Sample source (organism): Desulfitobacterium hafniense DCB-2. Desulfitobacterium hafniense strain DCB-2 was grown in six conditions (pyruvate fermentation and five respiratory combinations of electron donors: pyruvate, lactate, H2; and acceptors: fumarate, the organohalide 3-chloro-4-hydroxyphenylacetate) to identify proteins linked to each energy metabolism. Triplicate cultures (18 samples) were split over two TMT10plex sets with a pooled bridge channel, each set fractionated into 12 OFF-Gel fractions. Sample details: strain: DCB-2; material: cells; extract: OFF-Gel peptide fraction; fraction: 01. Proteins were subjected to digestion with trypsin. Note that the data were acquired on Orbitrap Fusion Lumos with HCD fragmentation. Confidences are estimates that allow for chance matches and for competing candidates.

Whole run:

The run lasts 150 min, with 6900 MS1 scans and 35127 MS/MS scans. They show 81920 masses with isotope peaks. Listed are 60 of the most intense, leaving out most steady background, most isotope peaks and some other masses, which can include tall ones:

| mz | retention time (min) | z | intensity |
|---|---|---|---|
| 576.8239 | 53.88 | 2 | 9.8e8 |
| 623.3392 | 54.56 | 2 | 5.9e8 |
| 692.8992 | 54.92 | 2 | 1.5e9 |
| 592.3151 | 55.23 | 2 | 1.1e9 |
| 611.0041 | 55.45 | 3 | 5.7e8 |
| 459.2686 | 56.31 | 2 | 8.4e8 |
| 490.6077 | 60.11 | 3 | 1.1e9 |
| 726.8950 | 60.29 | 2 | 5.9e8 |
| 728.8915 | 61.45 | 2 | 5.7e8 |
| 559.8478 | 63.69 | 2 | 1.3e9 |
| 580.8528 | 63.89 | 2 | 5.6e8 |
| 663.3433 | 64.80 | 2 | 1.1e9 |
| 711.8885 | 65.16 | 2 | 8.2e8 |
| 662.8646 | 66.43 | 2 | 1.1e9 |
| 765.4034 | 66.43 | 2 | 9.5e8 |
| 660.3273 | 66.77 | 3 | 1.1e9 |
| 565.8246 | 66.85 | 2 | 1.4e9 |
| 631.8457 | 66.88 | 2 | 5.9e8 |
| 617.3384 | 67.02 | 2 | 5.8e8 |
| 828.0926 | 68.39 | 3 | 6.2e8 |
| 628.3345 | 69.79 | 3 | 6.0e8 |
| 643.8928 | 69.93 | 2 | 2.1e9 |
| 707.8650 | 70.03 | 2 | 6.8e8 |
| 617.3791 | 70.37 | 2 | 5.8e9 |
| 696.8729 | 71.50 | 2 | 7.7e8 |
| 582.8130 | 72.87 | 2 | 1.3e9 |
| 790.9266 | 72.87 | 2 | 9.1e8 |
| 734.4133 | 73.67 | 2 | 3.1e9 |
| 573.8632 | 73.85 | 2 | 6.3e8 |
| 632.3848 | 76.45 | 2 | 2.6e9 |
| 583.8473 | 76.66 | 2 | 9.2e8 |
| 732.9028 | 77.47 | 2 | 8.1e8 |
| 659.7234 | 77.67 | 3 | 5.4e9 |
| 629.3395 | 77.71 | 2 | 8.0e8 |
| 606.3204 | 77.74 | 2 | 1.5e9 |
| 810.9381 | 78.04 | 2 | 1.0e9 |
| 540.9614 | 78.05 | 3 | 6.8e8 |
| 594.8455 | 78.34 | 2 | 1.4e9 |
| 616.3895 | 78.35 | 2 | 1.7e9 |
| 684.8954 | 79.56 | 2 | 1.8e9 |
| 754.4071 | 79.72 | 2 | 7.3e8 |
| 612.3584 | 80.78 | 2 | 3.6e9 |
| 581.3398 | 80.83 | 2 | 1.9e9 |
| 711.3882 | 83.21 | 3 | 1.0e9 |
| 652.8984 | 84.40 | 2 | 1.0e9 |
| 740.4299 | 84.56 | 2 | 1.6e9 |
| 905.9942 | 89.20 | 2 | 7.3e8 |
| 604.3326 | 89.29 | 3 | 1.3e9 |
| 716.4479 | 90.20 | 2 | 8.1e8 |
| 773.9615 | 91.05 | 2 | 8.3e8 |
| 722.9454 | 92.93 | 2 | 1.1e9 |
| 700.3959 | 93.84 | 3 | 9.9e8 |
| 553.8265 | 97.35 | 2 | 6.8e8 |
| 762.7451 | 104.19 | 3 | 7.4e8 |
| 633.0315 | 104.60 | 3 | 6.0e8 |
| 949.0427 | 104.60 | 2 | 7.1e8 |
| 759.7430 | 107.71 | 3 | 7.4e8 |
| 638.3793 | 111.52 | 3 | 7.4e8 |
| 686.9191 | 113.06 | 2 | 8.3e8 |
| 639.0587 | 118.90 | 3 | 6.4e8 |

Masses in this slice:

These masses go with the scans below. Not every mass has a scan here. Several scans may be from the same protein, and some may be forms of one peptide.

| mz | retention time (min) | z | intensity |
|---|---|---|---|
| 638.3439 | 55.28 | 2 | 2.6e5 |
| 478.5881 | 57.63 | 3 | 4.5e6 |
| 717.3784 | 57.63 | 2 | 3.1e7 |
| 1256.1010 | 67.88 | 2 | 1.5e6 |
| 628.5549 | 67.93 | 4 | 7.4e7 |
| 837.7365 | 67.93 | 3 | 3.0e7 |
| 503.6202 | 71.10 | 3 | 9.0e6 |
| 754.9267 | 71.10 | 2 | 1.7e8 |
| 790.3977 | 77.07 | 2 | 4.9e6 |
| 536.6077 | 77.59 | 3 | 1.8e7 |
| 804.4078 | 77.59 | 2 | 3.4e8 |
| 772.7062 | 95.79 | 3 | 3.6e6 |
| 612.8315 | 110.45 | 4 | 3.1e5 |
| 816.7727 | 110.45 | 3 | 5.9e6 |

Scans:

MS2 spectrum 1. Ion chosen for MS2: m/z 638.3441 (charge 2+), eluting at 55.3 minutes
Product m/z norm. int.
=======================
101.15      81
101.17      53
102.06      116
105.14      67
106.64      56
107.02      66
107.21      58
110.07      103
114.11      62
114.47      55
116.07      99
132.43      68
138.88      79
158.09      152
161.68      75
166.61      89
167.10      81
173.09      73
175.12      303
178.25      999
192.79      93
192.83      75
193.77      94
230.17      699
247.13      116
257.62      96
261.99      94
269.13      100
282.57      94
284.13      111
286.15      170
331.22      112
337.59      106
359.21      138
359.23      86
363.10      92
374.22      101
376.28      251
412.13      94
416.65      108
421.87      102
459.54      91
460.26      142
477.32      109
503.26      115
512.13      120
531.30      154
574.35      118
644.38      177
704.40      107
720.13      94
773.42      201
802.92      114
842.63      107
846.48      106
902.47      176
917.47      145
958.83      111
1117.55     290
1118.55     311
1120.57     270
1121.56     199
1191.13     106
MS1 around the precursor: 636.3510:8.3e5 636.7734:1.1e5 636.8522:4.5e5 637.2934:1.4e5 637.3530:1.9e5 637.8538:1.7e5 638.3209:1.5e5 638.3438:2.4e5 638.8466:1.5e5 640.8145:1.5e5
Putative peptide: [TMT6plex]-ETAIEEAQR
Certainty: firm
Peak assignments: {"intact tag": 230.17, "y1": 175.12, "b5": 773.42, "b4": 644.38, "b6": 902.47, "y2-NH3": 286.15, "b3": 531.30, "y1-NH3": 158.09, "y8": 917.47, "b2": 460.26, "b1": 359.21, "imm. E": 102.06, "y4": 503.26, "a1": 331.22, "y3": 374.22}

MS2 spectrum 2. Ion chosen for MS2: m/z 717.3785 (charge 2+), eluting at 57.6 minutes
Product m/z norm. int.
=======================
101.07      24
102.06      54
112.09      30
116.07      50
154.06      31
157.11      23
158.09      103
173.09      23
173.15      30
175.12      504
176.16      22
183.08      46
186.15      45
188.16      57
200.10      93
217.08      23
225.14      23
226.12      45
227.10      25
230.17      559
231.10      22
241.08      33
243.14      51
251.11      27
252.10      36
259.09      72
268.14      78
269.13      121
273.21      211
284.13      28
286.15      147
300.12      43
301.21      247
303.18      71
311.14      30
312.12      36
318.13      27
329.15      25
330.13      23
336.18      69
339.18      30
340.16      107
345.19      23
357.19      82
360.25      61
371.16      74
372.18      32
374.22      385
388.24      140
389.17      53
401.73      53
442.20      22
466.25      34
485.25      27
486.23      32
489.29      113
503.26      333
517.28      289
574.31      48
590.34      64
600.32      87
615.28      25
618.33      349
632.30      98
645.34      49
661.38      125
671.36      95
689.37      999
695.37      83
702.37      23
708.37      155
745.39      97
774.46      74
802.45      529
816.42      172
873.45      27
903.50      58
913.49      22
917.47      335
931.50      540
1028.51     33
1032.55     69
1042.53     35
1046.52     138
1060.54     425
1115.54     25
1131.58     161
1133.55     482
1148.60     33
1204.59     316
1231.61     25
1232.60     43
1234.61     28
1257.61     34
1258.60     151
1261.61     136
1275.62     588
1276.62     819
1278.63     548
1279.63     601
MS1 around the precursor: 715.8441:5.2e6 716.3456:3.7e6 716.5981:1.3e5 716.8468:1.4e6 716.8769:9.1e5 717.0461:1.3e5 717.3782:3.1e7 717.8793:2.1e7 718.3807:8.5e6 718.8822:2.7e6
Compared with scan 1, this peptide measures about 158.07 Da heavier. Shared peaks include scan 1's y1, y3, y4 and y8. Moved by the same mass: that scan's b1 to 517.28 (b3 here), b2 to 618.33 (b4 here), b3 to 689.37 (b5 here), b4 to 802.45 (b6 here), b5 to 931.50 (b7 here).
Putative peptide: [TMT6plex]-ASETAIEEAQR
Certainty: firm
Peak assignments: {"b5": 689.37, "intact tag": 230.17, "b7": 931.50, "b6": 802.45, "y1": 175.12, "y10": 1133.55, "b8": 1060.54, "y3": 374.22, "b4": 618.33, "y8": 917.47, "y4": 503.26, "b3": 517.28, "b1": 301.21, "a1": 273.21, "y7": 816.42, "b9": 1131.58, "parent-H2O^2": 708.37, "y2-NH3": 286.15, "b2": 388.24, "y9": 1046.52, "a5": 661.38, "a3": 489.29, "y1-NH3": 158.09, "y5": 632.30, "y6": 745.39, "b5-H2O": 671.36, "internal AQ": 200.10, "b4-H2O": 600.32, "y3-NH3": 357.19, "a6": 774.46, "internal EE": 259.09, "y2": 303.18, "a8": 1032.55, "a4": 590.34, "a2": 360.25, "a7": 903.50, "imm. E": 102.06, "internal SETA": 389.17, "internal IE": 243.14, "internal SET-H2O": 300.12, "internal EEA-H2O": 312.12, "b8-H2O": 1042.53, "y9-H2O": 1028.51, "internal EE-H2O": 241.08, "y4-NH3": 486.23, "internal IEE": 372.18, "internal EAQ-H2O": 311.14, "imm. R-NH3": 112.09, "internal SET": 318.13, "y4-H2O": 485.25, "y5-NH3": 615.28, "internal EAQ": 329.15, "y10-H2O": 1115.54, "imm. Q": 101.07, "y1-H2O": 157.11, "internal EEA": 330.13, "internal SE": 217.08, "internal TA": 173.09, "b7-H2O": 913.49, "internal ET": 231.10}

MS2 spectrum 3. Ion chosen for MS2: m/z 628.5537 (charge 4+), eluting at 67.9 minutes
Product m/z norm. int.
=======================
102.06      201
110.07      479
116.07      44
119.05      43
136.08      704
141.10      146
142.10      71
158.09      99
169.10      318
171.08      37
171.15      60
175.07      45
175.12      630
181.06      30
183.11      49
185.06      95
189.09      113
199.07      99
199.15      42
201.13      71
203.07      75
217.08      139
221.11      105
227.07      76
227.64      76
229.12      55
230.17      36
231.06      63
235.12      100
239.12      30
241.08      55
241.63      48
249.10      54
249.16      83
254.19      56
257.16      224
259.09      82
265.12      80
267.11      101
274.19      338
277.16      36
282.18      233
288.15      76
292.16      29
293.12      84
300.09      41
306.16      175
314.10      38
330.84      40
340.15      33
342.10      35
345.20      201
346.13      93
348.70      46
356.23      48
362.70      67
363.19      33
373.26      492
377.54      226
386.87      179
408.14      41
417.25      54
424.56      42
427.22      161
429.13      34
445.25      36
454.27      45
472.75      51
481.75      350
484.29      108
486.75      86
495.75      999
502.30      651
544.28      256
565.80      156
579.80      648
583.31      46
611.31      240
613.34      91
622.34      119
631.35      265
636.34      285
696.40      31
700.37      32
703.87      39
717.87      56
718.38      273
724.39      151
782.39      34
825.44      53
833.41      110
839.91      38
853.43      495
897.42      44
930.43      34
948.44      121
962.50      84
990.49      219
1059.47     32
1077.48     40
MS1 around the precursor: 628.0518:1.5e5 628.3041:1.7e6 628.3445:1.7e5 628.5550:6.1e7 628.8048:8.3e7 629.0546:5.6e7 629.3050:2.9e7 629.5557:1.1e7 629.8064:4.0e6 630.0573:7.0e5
Putative peptide: [TMT6plex]-DHEIEHPALYEDDSEEVVR
Certainty: firm
Peak assignments: {"b6^2": 495.75, "imm. Y": 136.08, "y4": 502.30, "b8^2": 579.80, "y1": 175.12, "b5": 853.43, "y3": 373.26, "imm. H": 110.07, "y2": 274.19, "internal PA": 169.10, "b9^2": 636.34, "y6": 718.38, "y5": 631.35, "b7^2": 544.28, "b3": 611.31, "internal PAL": 282.18, "y2-NH3": 257.16, "b6": 990.49, "imm. E": 102.06, "b1": 345.20, "b8^3": 386.87, "b3^2": 306.16, "b5^2": 427.22, "b4": 724.39, "internal PA-CO": 141.10, "internal SE": 217.08, "y8": 948.44, "internal SE-CO": 189.09, "y7": 833.41, "y4-H2O": 484.29, "internal HE": 267.11, "internal HP": 235.12, "internal SE-H2O": 199.07, "y1-NH3": 158.09, "internal DS-H2O": 185.06, "internal SEE": 346.13, "y5-H2O": 613.34, "b6-H2O^2": 486.75, "internal YE": 293.12, "a6": 962.50, "internal LY-CO": 249.16, "internal EE": 259.09, "internal YE-CO": 265.12, "internal DS": 203.07, "internal EV-CO": 201.13, "b4^2": 362.70, "internal DD": 231.06, "internal VV-CO": 171.15, "b10^2": 717.87, "internal EE-H2O": 241.08, "internal EV": 229.12, "internal HE-H2O": 249.10, "a5": 825.44, "y3-NH3": 356.23, "b2^2": 241.63, "a3": 583.31, "internal DS-CO": 175.07, "a2": 454.27, "b13^2": 897.42, "b9^3": 424.56, "internal VV": 199.15, "internal YED": 408.14, "y9": 1077.48, "b6^3": 330.84, "b12^2": 839.91, "internal LY": 277.16, "intact tag": 230.17, "internal PALY": 445.25, "y8-H2O": 930.43, "b11^2": 782.39, "b7^3": 363.19, "y9-H2O": 1059.47, "y6-H2O": 700.37, "a4": 696.40, "internal HE-CO": 239.12}

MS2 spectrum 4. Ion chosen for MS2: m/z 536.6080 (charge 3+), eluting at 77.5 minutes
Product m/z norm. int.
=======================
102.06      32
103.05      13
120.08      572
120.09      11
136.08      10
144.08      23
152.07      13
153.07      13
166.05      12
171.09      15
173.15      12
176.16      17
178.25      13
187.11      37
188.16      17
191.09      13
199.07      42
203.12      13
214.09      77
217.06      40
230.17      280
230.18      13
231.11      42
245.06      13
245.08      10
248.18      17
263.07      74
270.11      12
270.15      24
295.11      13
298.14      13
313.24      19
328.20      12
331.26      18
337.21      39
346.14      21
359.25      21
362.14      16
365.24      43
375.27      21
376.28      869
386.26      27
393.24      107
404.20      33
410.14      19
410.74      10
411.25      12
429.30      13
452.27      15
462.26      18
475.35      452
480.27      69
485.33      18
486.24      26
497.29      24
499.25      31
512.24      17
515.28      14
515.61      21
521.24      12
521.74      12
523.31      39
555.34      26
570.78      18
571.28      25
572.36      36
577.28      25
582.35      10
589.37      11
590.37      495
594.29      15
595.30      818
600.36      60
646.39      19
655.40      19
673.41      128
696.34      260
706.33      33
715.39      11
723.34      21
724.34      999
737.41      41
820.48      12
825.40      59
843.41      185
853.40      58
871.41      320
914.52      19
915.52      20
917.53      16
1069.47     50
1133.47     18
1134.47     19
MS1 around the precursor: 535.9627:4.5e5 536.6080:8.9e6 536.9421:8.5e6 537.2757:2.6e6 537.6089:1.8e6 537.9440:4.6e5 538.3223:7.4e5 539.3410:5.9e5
Putative peptide: [TMT6plex]-YSDEFM[Oxidation]DVK[TMT6plex]
Certainty: firm
Peak assignments: {"b4": 724.34, "y1": 376.28, "b3": 595.30, "imm. F": 120.08, "y3": 590.37, "y2": 475.35, "b5": 871.41, "intact tag": 230.17, "a4": 696.34, "a5": 843.41, "y4-CH4SO": 673.41, "b1": 393.24, "internal M[Oxidation]D": 263.07, "b2": 480.27, "b5-H2O": 853.40, "b7-CH4SO": 1069.47, "a1": 365.24, "y4": 737.41, "y3-H2O": 572.36, "b4-H2O": 706.33, "imm. E": 102.06, "b3-H2O": 577.28, "parent-CH4SO^3+i": 515.61, "y1-NH3": 359.25, "b7+i": 1134.47, "internal FM[Oxidation]D": 410.14, "b2-H2O": 462.26, "b7": 1133.47, "internal M[Oxidation]DV": 362.14, "a2": 452.27, "parent-CH4SO^3": 515.28, "internal FM[Oxidation]": 295.11, "y5-CH4SO": 820.48, "imm. Y": 136.08, "internal DE": 245.08}

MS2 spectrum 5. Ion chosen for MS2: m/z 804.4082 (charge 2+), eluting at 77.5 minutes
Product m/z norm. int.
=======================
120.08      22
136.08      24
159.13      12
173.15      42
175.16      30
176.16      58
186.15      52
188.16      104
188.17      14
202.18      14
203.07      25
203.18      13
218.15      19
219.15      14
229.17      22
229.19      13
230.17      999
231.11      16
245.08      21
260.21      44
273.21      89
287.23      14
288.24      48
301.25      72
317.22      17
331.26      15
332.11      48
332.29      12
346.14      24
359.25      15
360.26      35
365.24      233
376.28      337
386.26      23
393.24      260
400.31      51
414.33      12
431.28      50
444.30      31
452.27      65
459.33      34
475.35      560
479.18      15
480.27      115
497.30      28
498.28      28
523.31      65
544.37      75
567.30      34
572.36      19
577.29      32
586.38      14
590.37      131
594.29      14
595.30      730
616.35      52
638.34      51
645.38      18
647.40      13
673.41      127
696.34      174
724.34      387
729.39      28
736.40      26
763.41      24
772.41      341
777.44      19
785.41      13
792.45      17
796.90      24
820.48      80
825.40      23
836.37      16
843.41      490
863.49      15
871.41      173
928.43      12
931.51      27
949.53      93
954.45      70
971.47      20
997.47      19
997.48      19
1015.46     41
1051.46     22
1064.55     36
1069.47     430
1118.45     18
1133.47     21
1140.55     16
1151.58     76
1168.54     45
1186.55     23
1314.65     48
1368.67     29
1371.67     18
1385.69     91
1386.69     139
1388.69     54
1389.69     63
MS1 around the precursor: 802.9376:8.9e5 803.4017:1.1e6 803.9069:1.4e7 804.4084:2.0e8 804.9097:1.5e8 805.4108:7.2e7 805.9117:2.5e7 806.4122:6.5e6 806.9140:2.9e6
The same neutral mass as scan 4, in a different charge state and at about the same time. Shared peaks include that scan's b2, b3, b4, b5, b7, y1, y2 and y3.
Putative peptide: [TMT6plex]-YSDEFM[Oxidation]DVK[TMT6plex]
Certainty: firm
Peak assignments: {"intact tag": 230.17, "b3": 595.30, "y2": 475.35, "a5": 843.41, "b7-CH4SO": 1069.47, "b4": 724.34, "parent-CH4SO^2": 772.41, "y1": 376.28, "b1": 393.24, "a1": 365.24, "a4": 696.34, "b5": 871.41, "y3": 590.37, "y4-CH4SO": 673.41, "b2": 480.27, "y6-CH4SO": 949.53, "y5-CH4SO": 820.48, "y8-CH4SO": 1151.58, "b6-CH4SO": 954.45, "a2": 452.27, "internal SDE": 332.11, "b8-CH4SO": 1168.54, "y7-CH4SO": 1064.55, "a3": 567.30, "b3-H2O": 577.29, "imm. Y": 136.08, "imm. F": 120.08, "b7": 1133.47, "y3-H2O": 572.36, "y1-NH3": 359.25, "internal SDEF": 479.18}

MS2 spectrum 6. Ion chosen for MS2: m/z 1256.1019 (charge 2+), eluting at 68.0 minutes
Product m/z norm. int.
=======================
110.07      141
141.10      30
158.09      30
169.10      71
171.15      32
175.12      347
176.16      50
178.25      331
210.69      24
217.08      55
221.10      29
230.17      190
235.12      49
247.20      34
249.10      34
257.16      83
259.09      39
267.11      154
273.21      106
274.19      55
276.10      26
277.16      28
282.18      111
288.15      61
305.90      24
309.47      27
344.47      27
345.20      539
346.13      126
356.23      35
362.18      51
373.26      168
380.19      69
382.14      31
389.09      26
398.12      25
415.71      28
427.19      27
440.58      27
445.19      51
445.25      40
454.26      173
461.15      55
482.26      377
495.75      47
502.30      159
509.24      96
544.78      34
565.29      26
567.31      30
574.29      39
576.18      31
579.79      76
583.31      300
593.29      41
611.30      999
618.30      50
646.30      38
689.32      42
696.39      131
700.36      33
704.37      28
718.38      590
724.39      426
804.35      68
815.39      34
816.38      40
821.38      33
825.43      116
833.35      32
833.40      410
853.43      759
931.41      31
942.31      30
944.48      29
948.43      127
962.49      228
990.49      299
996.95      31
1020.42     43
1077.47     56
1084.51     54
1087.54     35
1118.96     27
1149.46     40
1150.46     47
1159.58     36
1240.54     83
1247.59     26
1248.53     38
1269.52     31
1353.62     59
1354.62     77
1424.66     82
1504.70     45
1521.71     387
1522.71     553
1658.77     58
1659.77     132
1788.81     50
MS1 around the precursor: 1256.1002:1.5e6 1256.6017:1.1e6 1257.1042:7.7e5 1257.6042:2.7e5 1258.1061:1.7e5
The same neutral mass as scan 3, at another charge and at about the same time. Shared peaks include scan 3's y1, y2, y3, y4, y6, y7, y8 and y9.
Putative peptide: [TMT6plex]-DHEIEHPALYEDDSEEVVR
Certainty: firm
Peak assignments: {"b3": 611.30, "b5": 853.43, "y6": 718.38, "y13+i": 1522.71, "b1": 345.20, "b4": 724.39, "y7": 833.40, "y13": 1521.71, "b2": 482.26, "y1": 175.12, "a3": 583.31, "b6": 990.49, "a6": 962.49, "intact tag": 230.17, "a2": 454.26, "y3": 373.26, "y4": 502.30, "internal HE": 267.11, "imm. H": 110.07, "a4": 696.39, "y8": 948.43, "internal SEE": 346.13, "a5": 825.43, "internal PAL": 282.18, "internal HEIE": 509.24, "y2-NH3": 257.16, "y10": 1240.54, "y12": 1424.66, "y11+i": 1354.62, "internal PA": 169.10, "internal HEI": 380.19, "y11": 1353.62, "y14": 1658.77, "y9": 1077.47, "internal DSEE": 461.15, "internal SE": 217.08, "y2": 274.19, "internal HEI-H2O": 362.18, "internal SEEV": 445.19, "internal HP": 235.12, "internal PALYED": 689.32, "b3-H2O": 593.29, "internal PALY": 445.25, "y7-NH3": 816.38, "internal EE": 259.09, "internal PALYE": 574.29, "b7": 1087.54, "y3-NH3": 356.23, "y7-H2O": 815.39, "internal HE-H2O": 249.10, "y14-NH3^2": 821.38, "y6-H2O": 700.36, "y8-NH3": 931.41, "y1-NH3": 158.09, "internal PA-CO": 141.10, "internal LY": 277.16, "parent-NH3^2": 1247.59}

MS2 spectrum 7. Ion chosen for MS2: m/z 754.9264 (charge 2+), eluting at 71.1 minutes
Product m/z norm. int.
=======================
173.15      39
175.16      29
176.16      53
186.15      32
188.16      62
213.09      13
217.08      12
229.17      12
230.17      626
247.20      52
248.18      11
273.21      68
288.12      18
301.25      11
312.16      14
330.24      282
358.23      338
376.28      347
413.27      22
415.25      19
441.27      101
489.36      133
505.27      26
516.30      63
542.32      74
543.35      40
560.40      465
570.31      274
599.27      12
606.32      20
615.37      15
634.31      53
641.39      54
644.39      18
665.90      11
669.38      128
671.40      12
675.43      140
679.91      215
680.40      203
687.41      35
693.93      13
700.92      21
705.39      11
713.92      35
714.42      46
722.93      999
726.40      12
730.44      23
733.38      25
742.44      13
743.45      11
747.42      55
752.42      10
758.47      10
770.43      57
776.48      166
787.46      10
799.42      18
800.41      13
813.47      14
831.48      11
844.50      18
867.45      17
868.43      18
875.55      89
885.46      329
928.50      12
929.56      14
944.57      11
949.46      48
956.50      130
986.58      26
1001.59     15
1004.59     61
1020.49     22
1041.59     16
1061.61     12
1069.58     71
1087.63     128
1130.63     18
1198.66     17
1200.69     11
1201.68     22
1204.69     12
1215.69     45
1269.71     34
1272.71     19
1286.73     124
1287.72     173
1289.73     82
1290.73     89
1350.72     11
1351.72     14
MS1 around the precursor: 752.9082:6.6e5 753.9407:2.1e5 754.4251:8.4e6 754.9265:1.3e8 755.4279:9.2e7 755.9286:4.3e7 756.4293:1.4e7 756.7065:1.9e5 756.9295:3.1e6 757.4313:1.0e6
Putative peptide: [TMT6plex]-QM[Oxidation]EVTDALK[TMT6plex]
Certainty: firm
Peak assignments: {"parent-CH4SO^2": 722.93, "intact tag": 230.17, "y3": 560.40, "y1": 376.28, "b1": 358.23, "b6-CH4SO": 885.46, "a1": 330.24, "b3-CH4SO": 570.31, "y5": 776.48, "y4": 675.43, "y2": 489.36, "b7-CH4SO": 956.50, "b4-CH4SO": 669.38, "y8-CH4SO": 1087.63, "b2-CH4SO": 441.27, "y6": 875.55, "b8-CH4SO": 1069.58, "y7": 1004.59, "b5-CH4SO": 770.43, "b3": 634.31, "b6": 949.46, "y7-H2O": 986.58, "b2": 505.27, "b4": 733.38, "b7": 1020.49, "a3": 606.32, "internal TDA": 288.12, "a4": 705.39, "y5-H2O": 758.47}

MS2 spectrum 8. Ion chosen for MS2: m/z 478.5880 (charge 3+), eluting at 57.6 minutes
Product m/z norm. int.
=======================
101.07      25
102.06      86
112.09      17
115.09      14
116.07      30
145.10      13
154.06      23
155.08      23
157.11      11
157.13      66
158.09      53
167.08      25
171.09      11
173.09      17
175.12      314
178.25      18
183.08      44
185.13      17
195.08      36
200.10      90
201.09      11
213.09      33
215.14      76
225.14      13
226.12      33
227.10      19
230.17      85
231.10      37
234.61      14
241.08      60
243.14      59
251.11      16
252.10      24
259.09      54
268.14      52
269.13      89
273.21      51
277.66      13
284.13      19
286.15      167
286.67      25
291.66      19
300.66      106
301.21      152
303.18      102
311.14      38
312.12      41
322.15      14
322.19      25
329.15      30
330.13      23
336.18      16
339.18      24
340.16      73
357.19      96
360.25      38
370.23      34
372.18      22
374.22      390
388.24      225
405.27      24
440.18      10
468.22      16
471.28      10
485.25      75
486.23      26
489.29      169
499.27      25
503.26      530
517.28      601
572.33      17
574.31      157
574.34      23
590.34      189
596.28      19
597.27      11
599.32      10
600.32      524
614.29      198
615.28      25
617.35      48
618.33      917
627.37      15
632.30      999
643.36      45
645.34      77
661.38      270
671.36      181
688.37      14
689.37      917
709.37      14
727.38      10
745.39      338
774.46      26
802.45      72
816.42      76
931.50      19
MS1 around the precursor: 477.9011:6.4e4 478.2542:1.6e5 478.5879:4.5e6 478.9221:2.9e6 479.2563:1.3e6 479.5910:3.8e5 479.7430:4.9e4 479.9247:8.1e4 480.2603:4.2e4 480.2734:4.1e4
Same neutral mass as scan 2, in a different charge state and at about the same time. Recurring here: that scan's b7, y1, y2, y3, y4, y5, y6 and y7.
Putative peptide: [TMT6plex]-ASETAIEEAQR
Certainty: firm
Peak assignments: {"y5": 632.30, "b4": 618.33, "b5": 689.37, "b3": 517.28, "y4": 503.26, "b4-H2O": 600.32, "y3": 374.22, "y6": 745.39, "y1": 175.12, "a5": 661.38, "b2": 388.24, "y5-H2O": 614.29, "a4": 590.34, "b5-H2O": 671.36, "a3": 489.29, "y2-NH3": 286.15, "b1": 301.21, "y2": 303.18, "y3-NH3": 357.19, "internal AQ": 200.10, "imm. E": 102.06, "intact tag": 230.17, "internal IE-CO": 215.14, "y7": 816.42, "y4-H2O": 485.25, "b6": 802.45, "internal AI-CO": 157.13, "internal EE-H2O": 241.08, "internal IE": 243.14, "internal EE": 259.09, "y1-NH3": 158.09, "a1": 273.21, "internal EA-H2O": 183.08, "internal EEA-H2O": 312.12, "a2": 360.25, "internal EAQ-H2O": 311.14, "internal ET": 231.10, "b2-H2O": 370.23, "internal ET-H2O": 213.09, "internal EAQ": 329.15, "y4-NH3": 486.23, "a6": 774.46, "imm. Q": 101.07, "b3-H2O": 499.27, "y5-NH3": 615.28, "internal TA-H2O": 155.08, "internal EEA": 330.13, "internal IEE": 372.18, "b7": 931.50, "imm. R-NH3": 112.09, "internal TA": 173.09, "internal AI": 185.13, "internal TA-CO": 145.10, "internal EA": 201.09, "y1-H2O": 157.11, "y6-H2O": 727.38}

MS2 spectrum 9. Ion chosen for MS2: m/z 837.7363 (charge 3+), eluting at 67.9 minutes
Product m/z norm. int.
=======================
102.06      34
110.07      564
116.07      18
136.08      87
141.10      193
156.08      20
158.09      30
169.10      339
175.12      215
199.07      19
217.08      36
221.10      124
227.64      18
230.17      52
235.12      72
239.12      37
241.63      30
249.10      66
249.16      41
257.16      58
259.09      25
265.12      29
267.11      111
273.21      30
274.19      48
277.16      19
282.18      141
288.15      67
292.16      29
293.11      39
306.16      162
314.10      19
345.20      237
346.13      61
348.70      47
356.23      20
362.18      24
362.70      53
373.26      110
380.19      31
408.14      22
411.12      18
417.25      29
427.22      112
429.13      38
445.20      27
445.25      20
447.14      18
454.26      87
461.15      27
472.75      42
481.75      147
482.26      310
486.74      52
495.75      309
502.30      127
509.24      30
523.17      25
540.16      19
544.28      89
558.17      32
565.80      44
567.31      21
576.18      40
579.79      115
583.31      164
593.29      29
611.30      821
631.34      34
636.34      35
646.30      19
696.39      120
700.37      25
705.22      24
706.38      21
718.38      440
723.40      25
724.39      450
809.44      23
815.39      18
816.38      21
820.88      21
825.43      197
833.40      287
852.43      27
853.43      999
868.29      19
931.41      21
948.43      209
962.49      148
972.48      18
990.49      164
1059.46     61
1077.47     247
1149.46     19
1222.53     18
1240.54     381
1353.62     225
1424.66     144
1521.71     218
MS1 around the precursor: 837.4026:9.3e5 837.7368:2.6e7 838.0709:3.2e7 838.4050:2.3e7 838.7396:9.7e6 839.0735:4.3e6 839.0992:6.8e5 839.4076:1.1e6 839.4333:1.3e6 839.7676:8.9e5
Same neutral mass as scan 3, in a different charge state and at about the same time. Recurring here: that scan's y2, y3, y4, y5, y6, y7, y8 and y9.
Putative peptide: [TMT6plex]-DHEIEHPALYEDDSEEVVR
Certainty: firm
Peak assignments: {"b5": 853.43, "b3": 611.30, "imm. H": 110.07, "b4": 724.39, "y6": 718.38, "y10": 1240.54, "internal PA": 169.10, "b2": 482.26, "b6^2": 495.75, "y7": 833.40, "y9": 1077.47, "b1": 345.20, "y11": 1353.62, "y13": 1521.71, "y1": 175.12, "y8": 948.43, "a5": 825.43, "internal PA-CO": 141.10, "a3": 583.31, "b6": 990.49, "b3^2": 306.16, "a6": 962.49, "y12": 1424.66, "internal PAL": 282.18, "y4": 502.30, "a4": 696.39, "b8^2": 579.79, "b5^2": 427.22, "internal HE": 267.11, "y3": 373.26, "b7^2": 544.28, "a2": 454.26, "imm. Y": 136.08, "internal HP": 235.12, "internal HE-H2O": 249.10, "y9-H2O": 1059.46, "internal SEE": 346.13, "y2-NH3": 257.16, "b4^2": 362.70, "b6-H2O^2": 486.74, "intact tag": 230.17, "y2": 274.19, "internal LY-CO": 249.16, "internal YE": 293.11, "internal HE-CO": 239.12, "internal SE": 217.08, "b9^2": 636.34, "y5": 631.34, "imm. E": 102.06, "internal HEI": 380.19, "b2^2": 241.63, "internal HEIE": 509.24, "y1-NH3": 158.09, "b3-H2O": 593.29, "internal YE-CO": 265.12, "internal SEEV": 445.20, "internal DSEE": 461.15, "internal EE": 259.09, "internal YEDD": 523.17, "y6-H2O": 700.37, "internal HEI-H2O": 362.18, "internal YED": 408.14, "y8-NH3": 931.41, "y14-H2O^2": 820.88, "b4-H2O": 706.38, "y7-NH3": 816.38, "internal PALY": 445.25, "y3-NH3": 356.23, "internal SE-H2O": 199.07, "internal LY": 277.16, "internal EDDS": 447.14, "b6-H2O": 972.48, "y10-H2O": 1222.53, "y7-H2O": 815.39}

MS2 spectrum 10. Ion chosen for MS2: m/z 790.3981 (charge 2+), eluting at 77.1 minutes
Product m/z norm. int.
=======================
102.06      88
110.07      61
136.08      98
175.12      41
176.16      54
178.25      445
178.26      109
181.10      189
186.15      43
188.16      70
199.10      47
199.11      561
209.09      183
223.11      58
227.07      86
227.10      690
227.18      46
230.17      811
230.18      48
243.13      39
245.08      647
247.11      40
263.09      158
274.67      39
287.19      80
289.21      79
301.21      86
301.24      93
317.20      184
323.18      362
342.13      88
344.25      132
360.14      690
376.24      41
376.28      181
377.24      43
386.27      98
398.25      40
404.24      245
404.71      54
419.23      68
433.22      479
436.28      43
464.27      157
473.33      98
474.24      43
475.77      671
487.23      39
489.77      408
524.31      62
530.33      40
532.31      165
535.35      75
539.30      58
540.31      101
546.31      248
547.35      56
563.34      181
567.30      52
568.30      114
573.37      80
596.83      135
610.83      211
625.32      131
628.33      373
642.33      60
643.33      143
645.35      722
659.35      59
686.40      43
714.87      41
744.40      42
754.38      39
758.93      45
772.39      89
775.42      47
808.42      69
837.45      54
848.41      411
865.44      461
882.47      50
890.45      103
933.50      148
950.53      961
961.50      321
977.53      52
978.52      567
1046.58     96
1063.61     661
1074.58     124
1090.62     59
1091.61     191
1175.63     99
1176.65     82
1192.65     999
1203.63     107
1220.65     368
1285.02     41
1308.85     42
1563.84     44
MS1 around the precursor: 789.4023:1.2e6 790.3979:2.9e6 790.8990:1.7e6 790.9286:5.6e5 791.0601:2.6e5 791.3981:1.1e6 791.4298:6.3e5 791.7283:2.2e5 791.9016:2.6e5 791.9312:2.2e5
Putative peptide: [TMT6plex]-RSGDYGLLEPED
Certainty: firm
Peak assignments: {"a9": 1192.65, "a7": 950.53, "intact tag": 230.17, "b4": 645.35, "y3": 360.14, "a8": 1063.61, "y2-H2O": 245.08, "b7": 978.52, "b6^2": 433.22, "b6": 865.44, "b6-NH3": 848.41, "b7^2": 489.77, "b4-NH3": 628.33, "b9": 1220.65, "b7-NH3": 961.50, "b8^2": 546.31, "b9^2": 610.83, "b8": 1091.61, "y2": 263.09, "b8-NH3": 1074.58, "b9-NH3": 1203.63, "imm. Y": 136.08, "b1": 386.27, "y3-H2O": 342.13, "imm. E": 102.06, "b5": 808.42, "b10^2": 659.35, "a6": 837.45, "b11-H2O^2": 714.87, "b3": 530.33}

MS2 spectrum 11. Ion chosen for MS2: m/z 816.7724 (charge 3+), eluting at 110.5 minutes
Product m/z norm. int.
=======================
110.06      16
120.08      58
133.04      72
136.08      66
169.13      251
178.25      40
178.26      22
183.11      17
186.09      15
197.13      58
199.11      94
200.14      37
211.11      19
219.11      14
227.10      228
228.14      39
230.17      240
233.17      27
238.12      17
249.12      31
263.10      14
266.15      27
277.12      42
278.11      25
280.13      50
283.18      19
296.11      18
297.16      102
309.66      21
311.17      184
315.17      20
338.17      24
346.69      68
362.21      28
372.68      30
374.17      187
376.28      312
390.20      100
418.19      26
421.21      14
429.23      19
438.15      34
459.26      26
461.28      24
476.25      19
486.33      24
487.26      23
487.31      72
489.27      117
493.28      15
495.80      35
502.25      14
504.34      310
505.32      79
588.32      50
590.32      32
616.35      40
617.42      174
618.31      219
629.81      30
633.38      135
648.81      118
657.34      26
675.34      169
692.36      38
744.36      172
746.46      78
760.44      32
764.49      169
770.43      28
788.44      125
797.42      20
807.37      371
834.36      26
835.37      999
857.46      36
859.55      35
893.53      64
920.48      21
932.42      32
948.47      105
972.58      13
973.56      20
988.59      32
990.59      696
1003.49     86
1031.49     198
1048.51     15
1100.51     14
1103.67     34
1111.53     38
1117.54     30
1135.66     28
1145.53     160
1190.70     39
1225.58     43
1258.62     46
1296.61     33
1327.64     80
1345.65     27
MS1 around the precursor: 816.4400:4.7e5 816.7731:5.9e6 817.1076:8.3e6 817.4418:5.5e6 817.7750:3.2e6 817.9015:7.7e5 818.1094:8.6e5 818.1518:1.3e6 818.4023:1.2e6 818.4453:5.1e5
Putative peptide: [TMT6plex]-C[Carbamidomethyl]VEGC[Carbamidomethyl]PVNISIPEFIQK[TMT6plex]
Certainty: firm
Peak assignments: {"b5": 835.37, "y6": 990.59, "a5": 807.37, "y1": 376.28, "y2": 504.34, "internal PV-CO": 169.13, "intact tag": 230.17, "internal PE": 227.10, "b3": 618.31, "b7": 1031.49, "internal PEF": 374.17, "internal PVN": 311.17, "y3": 617.42, "y4": 764.49, "b4": 675.34, "b8": 1145.53, "b2": 489.27, "internal NIS-H2O": 297.16, "b1": 390.20, "internal PE-CO": 199.11, "a7": 1003.49, "b10-H2O": 1327.64, "y2-NH3": 487.31, "imm. C(cam)": 133.04, "y5": 893.53, "imm. F": 120.08, "internal PV": 197.13, "b9": 1258.62, "internal EF": 277.12, "y8": 1190.70, "internal NI": 228.14, "internal NI-CO": 200.14, "y6^2": 495.80, "y7": 1103.67, "b6": 932.42, "a3": 590.32, "internal EF-CO": 249.12, "a8": 1117.54, "a1": 362.21, "b10": 1345.65, "a2": 461.28, "y2-H2O": 486.33, "internal IPEF": 487.26, "internal NIS": 315.17, "y6-NH3": 973.56, "y6-H2O": 972.58}

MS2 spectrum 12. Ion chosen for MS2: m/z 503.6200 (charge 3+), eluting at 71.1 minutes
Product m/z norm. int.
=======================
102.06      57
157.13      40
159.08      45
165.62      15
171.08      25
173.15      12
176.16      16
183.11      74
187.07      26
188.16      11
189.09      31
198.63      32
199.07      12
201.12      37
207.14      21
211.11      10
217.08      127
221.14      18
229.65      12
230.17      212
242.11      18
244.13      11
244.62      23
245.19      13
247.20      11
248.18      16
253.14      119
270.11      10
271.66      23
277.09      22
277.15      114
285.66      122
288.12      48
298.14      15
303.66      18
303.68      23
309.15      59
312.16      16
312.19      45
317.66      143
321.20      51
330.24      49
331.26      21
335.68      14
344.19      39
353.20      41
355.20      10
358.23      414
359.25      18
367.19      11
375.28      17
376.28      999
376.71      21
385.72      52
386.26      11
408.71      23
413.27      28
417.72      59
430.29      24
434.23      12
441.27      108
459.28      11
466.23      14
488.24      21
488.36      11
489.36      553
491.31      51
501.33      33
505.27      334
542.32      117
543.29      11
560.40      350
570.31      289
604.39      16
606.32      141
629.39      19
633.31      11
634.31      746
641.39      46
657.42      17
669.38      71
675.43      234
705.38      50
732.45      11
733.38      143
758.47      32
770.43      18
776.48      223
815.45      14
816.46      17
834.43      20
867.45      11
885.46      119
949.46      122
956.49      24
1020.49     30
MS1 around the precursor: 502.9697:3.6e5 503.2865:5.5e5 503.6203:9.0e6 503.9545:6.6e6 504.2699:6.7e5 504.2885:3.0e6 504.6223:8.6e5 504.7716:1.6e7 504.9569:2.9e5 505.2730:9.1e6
Same neutral mass as scan 7, in a different charge state and at about the same time. Recurring here: that scan's b4, b6, b7, y1, y2, y3, y4 and y5.
Putative peptide: [TMT6plex]-QM[Oxidation]EVTDALK[TMT6plex]
Certainty: firm
Peak assignments: {"y1": 376.28, "b3": 634.31, "y2": 489.36, "b1": 358.23, "y3": 560.40, "b2": 505.27, "b3-CH4SO": 570.31, "y4": 675.43, "y5": 776.48, "intact tag": 230.17, "b4": 733.38, "a3": 606.32, "internal TD": 217.08, "b6": 949.46, "b6-CH4SO": 885.46, "b2-CH4SO": 441.27, "internal VT-H2O": 183.11, "b4-CH4SO": 669.38, "imm. E": 102.06, "a4": 705.38, "a1": 330.24, "internal TDA": 288.12, "internal DA-CO": 159.08, "internal VT": 201.12, "y5-H2O": 758.47, "internal TD-CO": 189.09, "b7": 1020.49, "internal DA": 187.07, "b7-CH4SO": 956.49, "internal M[Oxidation]E": 277.09, "b2-NH3": 488.24, "b5": 834.43, "b5-CH4SO": 770.43, "y1-NH3": 359.25, "y4-H2O": 657.42, "y2^2": 245.19, "internal TD-H2O": 199.07, "internal TDA-H2O": 270.11}

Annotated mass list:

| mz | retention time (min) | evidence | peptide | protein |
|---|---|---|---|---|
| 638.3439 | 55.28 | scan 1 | [TMT6plex]-ETAIEEAQR | Glutamate synthase (NADPH), homotetrameric (B8FQ58) |
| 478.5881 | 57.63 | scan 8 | [TMT6plex]-ASETAIEEAQR | Glutamate synthase (NADPH), homotetrameric (B8FQ58) |
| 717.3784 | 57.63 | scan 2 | [TMT6plex]-ASETAIEEAQR | Glutamate synthase (NADPH), homotetrameric (B8FQ58) |
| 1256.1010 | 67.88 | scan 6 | [TMT6plex]-DHEIEHPALYEDDSEEVVR | hpf |
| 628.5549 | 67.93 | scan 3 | [TMT6plex]-DHEIEHPALYEDDSEEVVR | hpf |
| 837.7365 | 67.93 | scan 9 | [TMT6plex]-DHEIEHPALYEDDSEEVVR | hpf |
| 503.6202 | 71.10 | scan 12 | [TMT6plex]-QM[Oxidation]EVTDALK[TMT6plex] | hpf |
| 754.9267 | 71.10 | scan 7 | [TMT6plex]-QM[Oxidation]EVTDALK[TMT6plex] | hpf |
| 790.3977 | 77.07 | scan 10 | [TMT6plex]-RSGDYGLLEPED | hpf |
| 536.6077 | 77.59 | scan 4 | [TMT6plex]-YSDEFM[Oxidation]DVK[TMT6plex] | hpf |
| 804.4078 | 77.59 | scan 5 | [TMT6plex]-YSDEFM[Oxidation]DVK[TMT6plex] | hpf |
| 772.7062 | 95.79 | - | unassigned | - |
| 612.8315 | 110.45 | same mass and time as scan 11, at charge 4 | [TMT6plex]-C[Carbamidomethyl]VEGC[Carbamidomethyl]PVNISIPEFIQK[TMT6plex] | Glutamate synthase (NADPH), homotetrameric (B8FQ58) |
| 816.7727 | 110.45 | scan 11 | [TMT6plex]-C[Carbamidomethyl]VEGC[Carbamidomethyl]PVNISIPEFIQK[TMT6plex] | Glutamate synthase (NADPH), homotetrameric (B8FQ58) |

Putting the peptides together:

- Scans 1, 2, 8 and 11: 3 peptides of Glutamate synthase (NADPH), homotetrameric (Dhaf_3501, B8FQ58). These scans cover residues 30-40 and 49-65 of its 463 residues.
- Scans 3, 4, 5, 6, 7, 9, 10 and 12: 4 peptides of Ribosome hibernation promoting factor (hpf, B8FYZ1). These scans cover residues 9-17, 30-38, 103-121 and 164-175 of its 175 residues.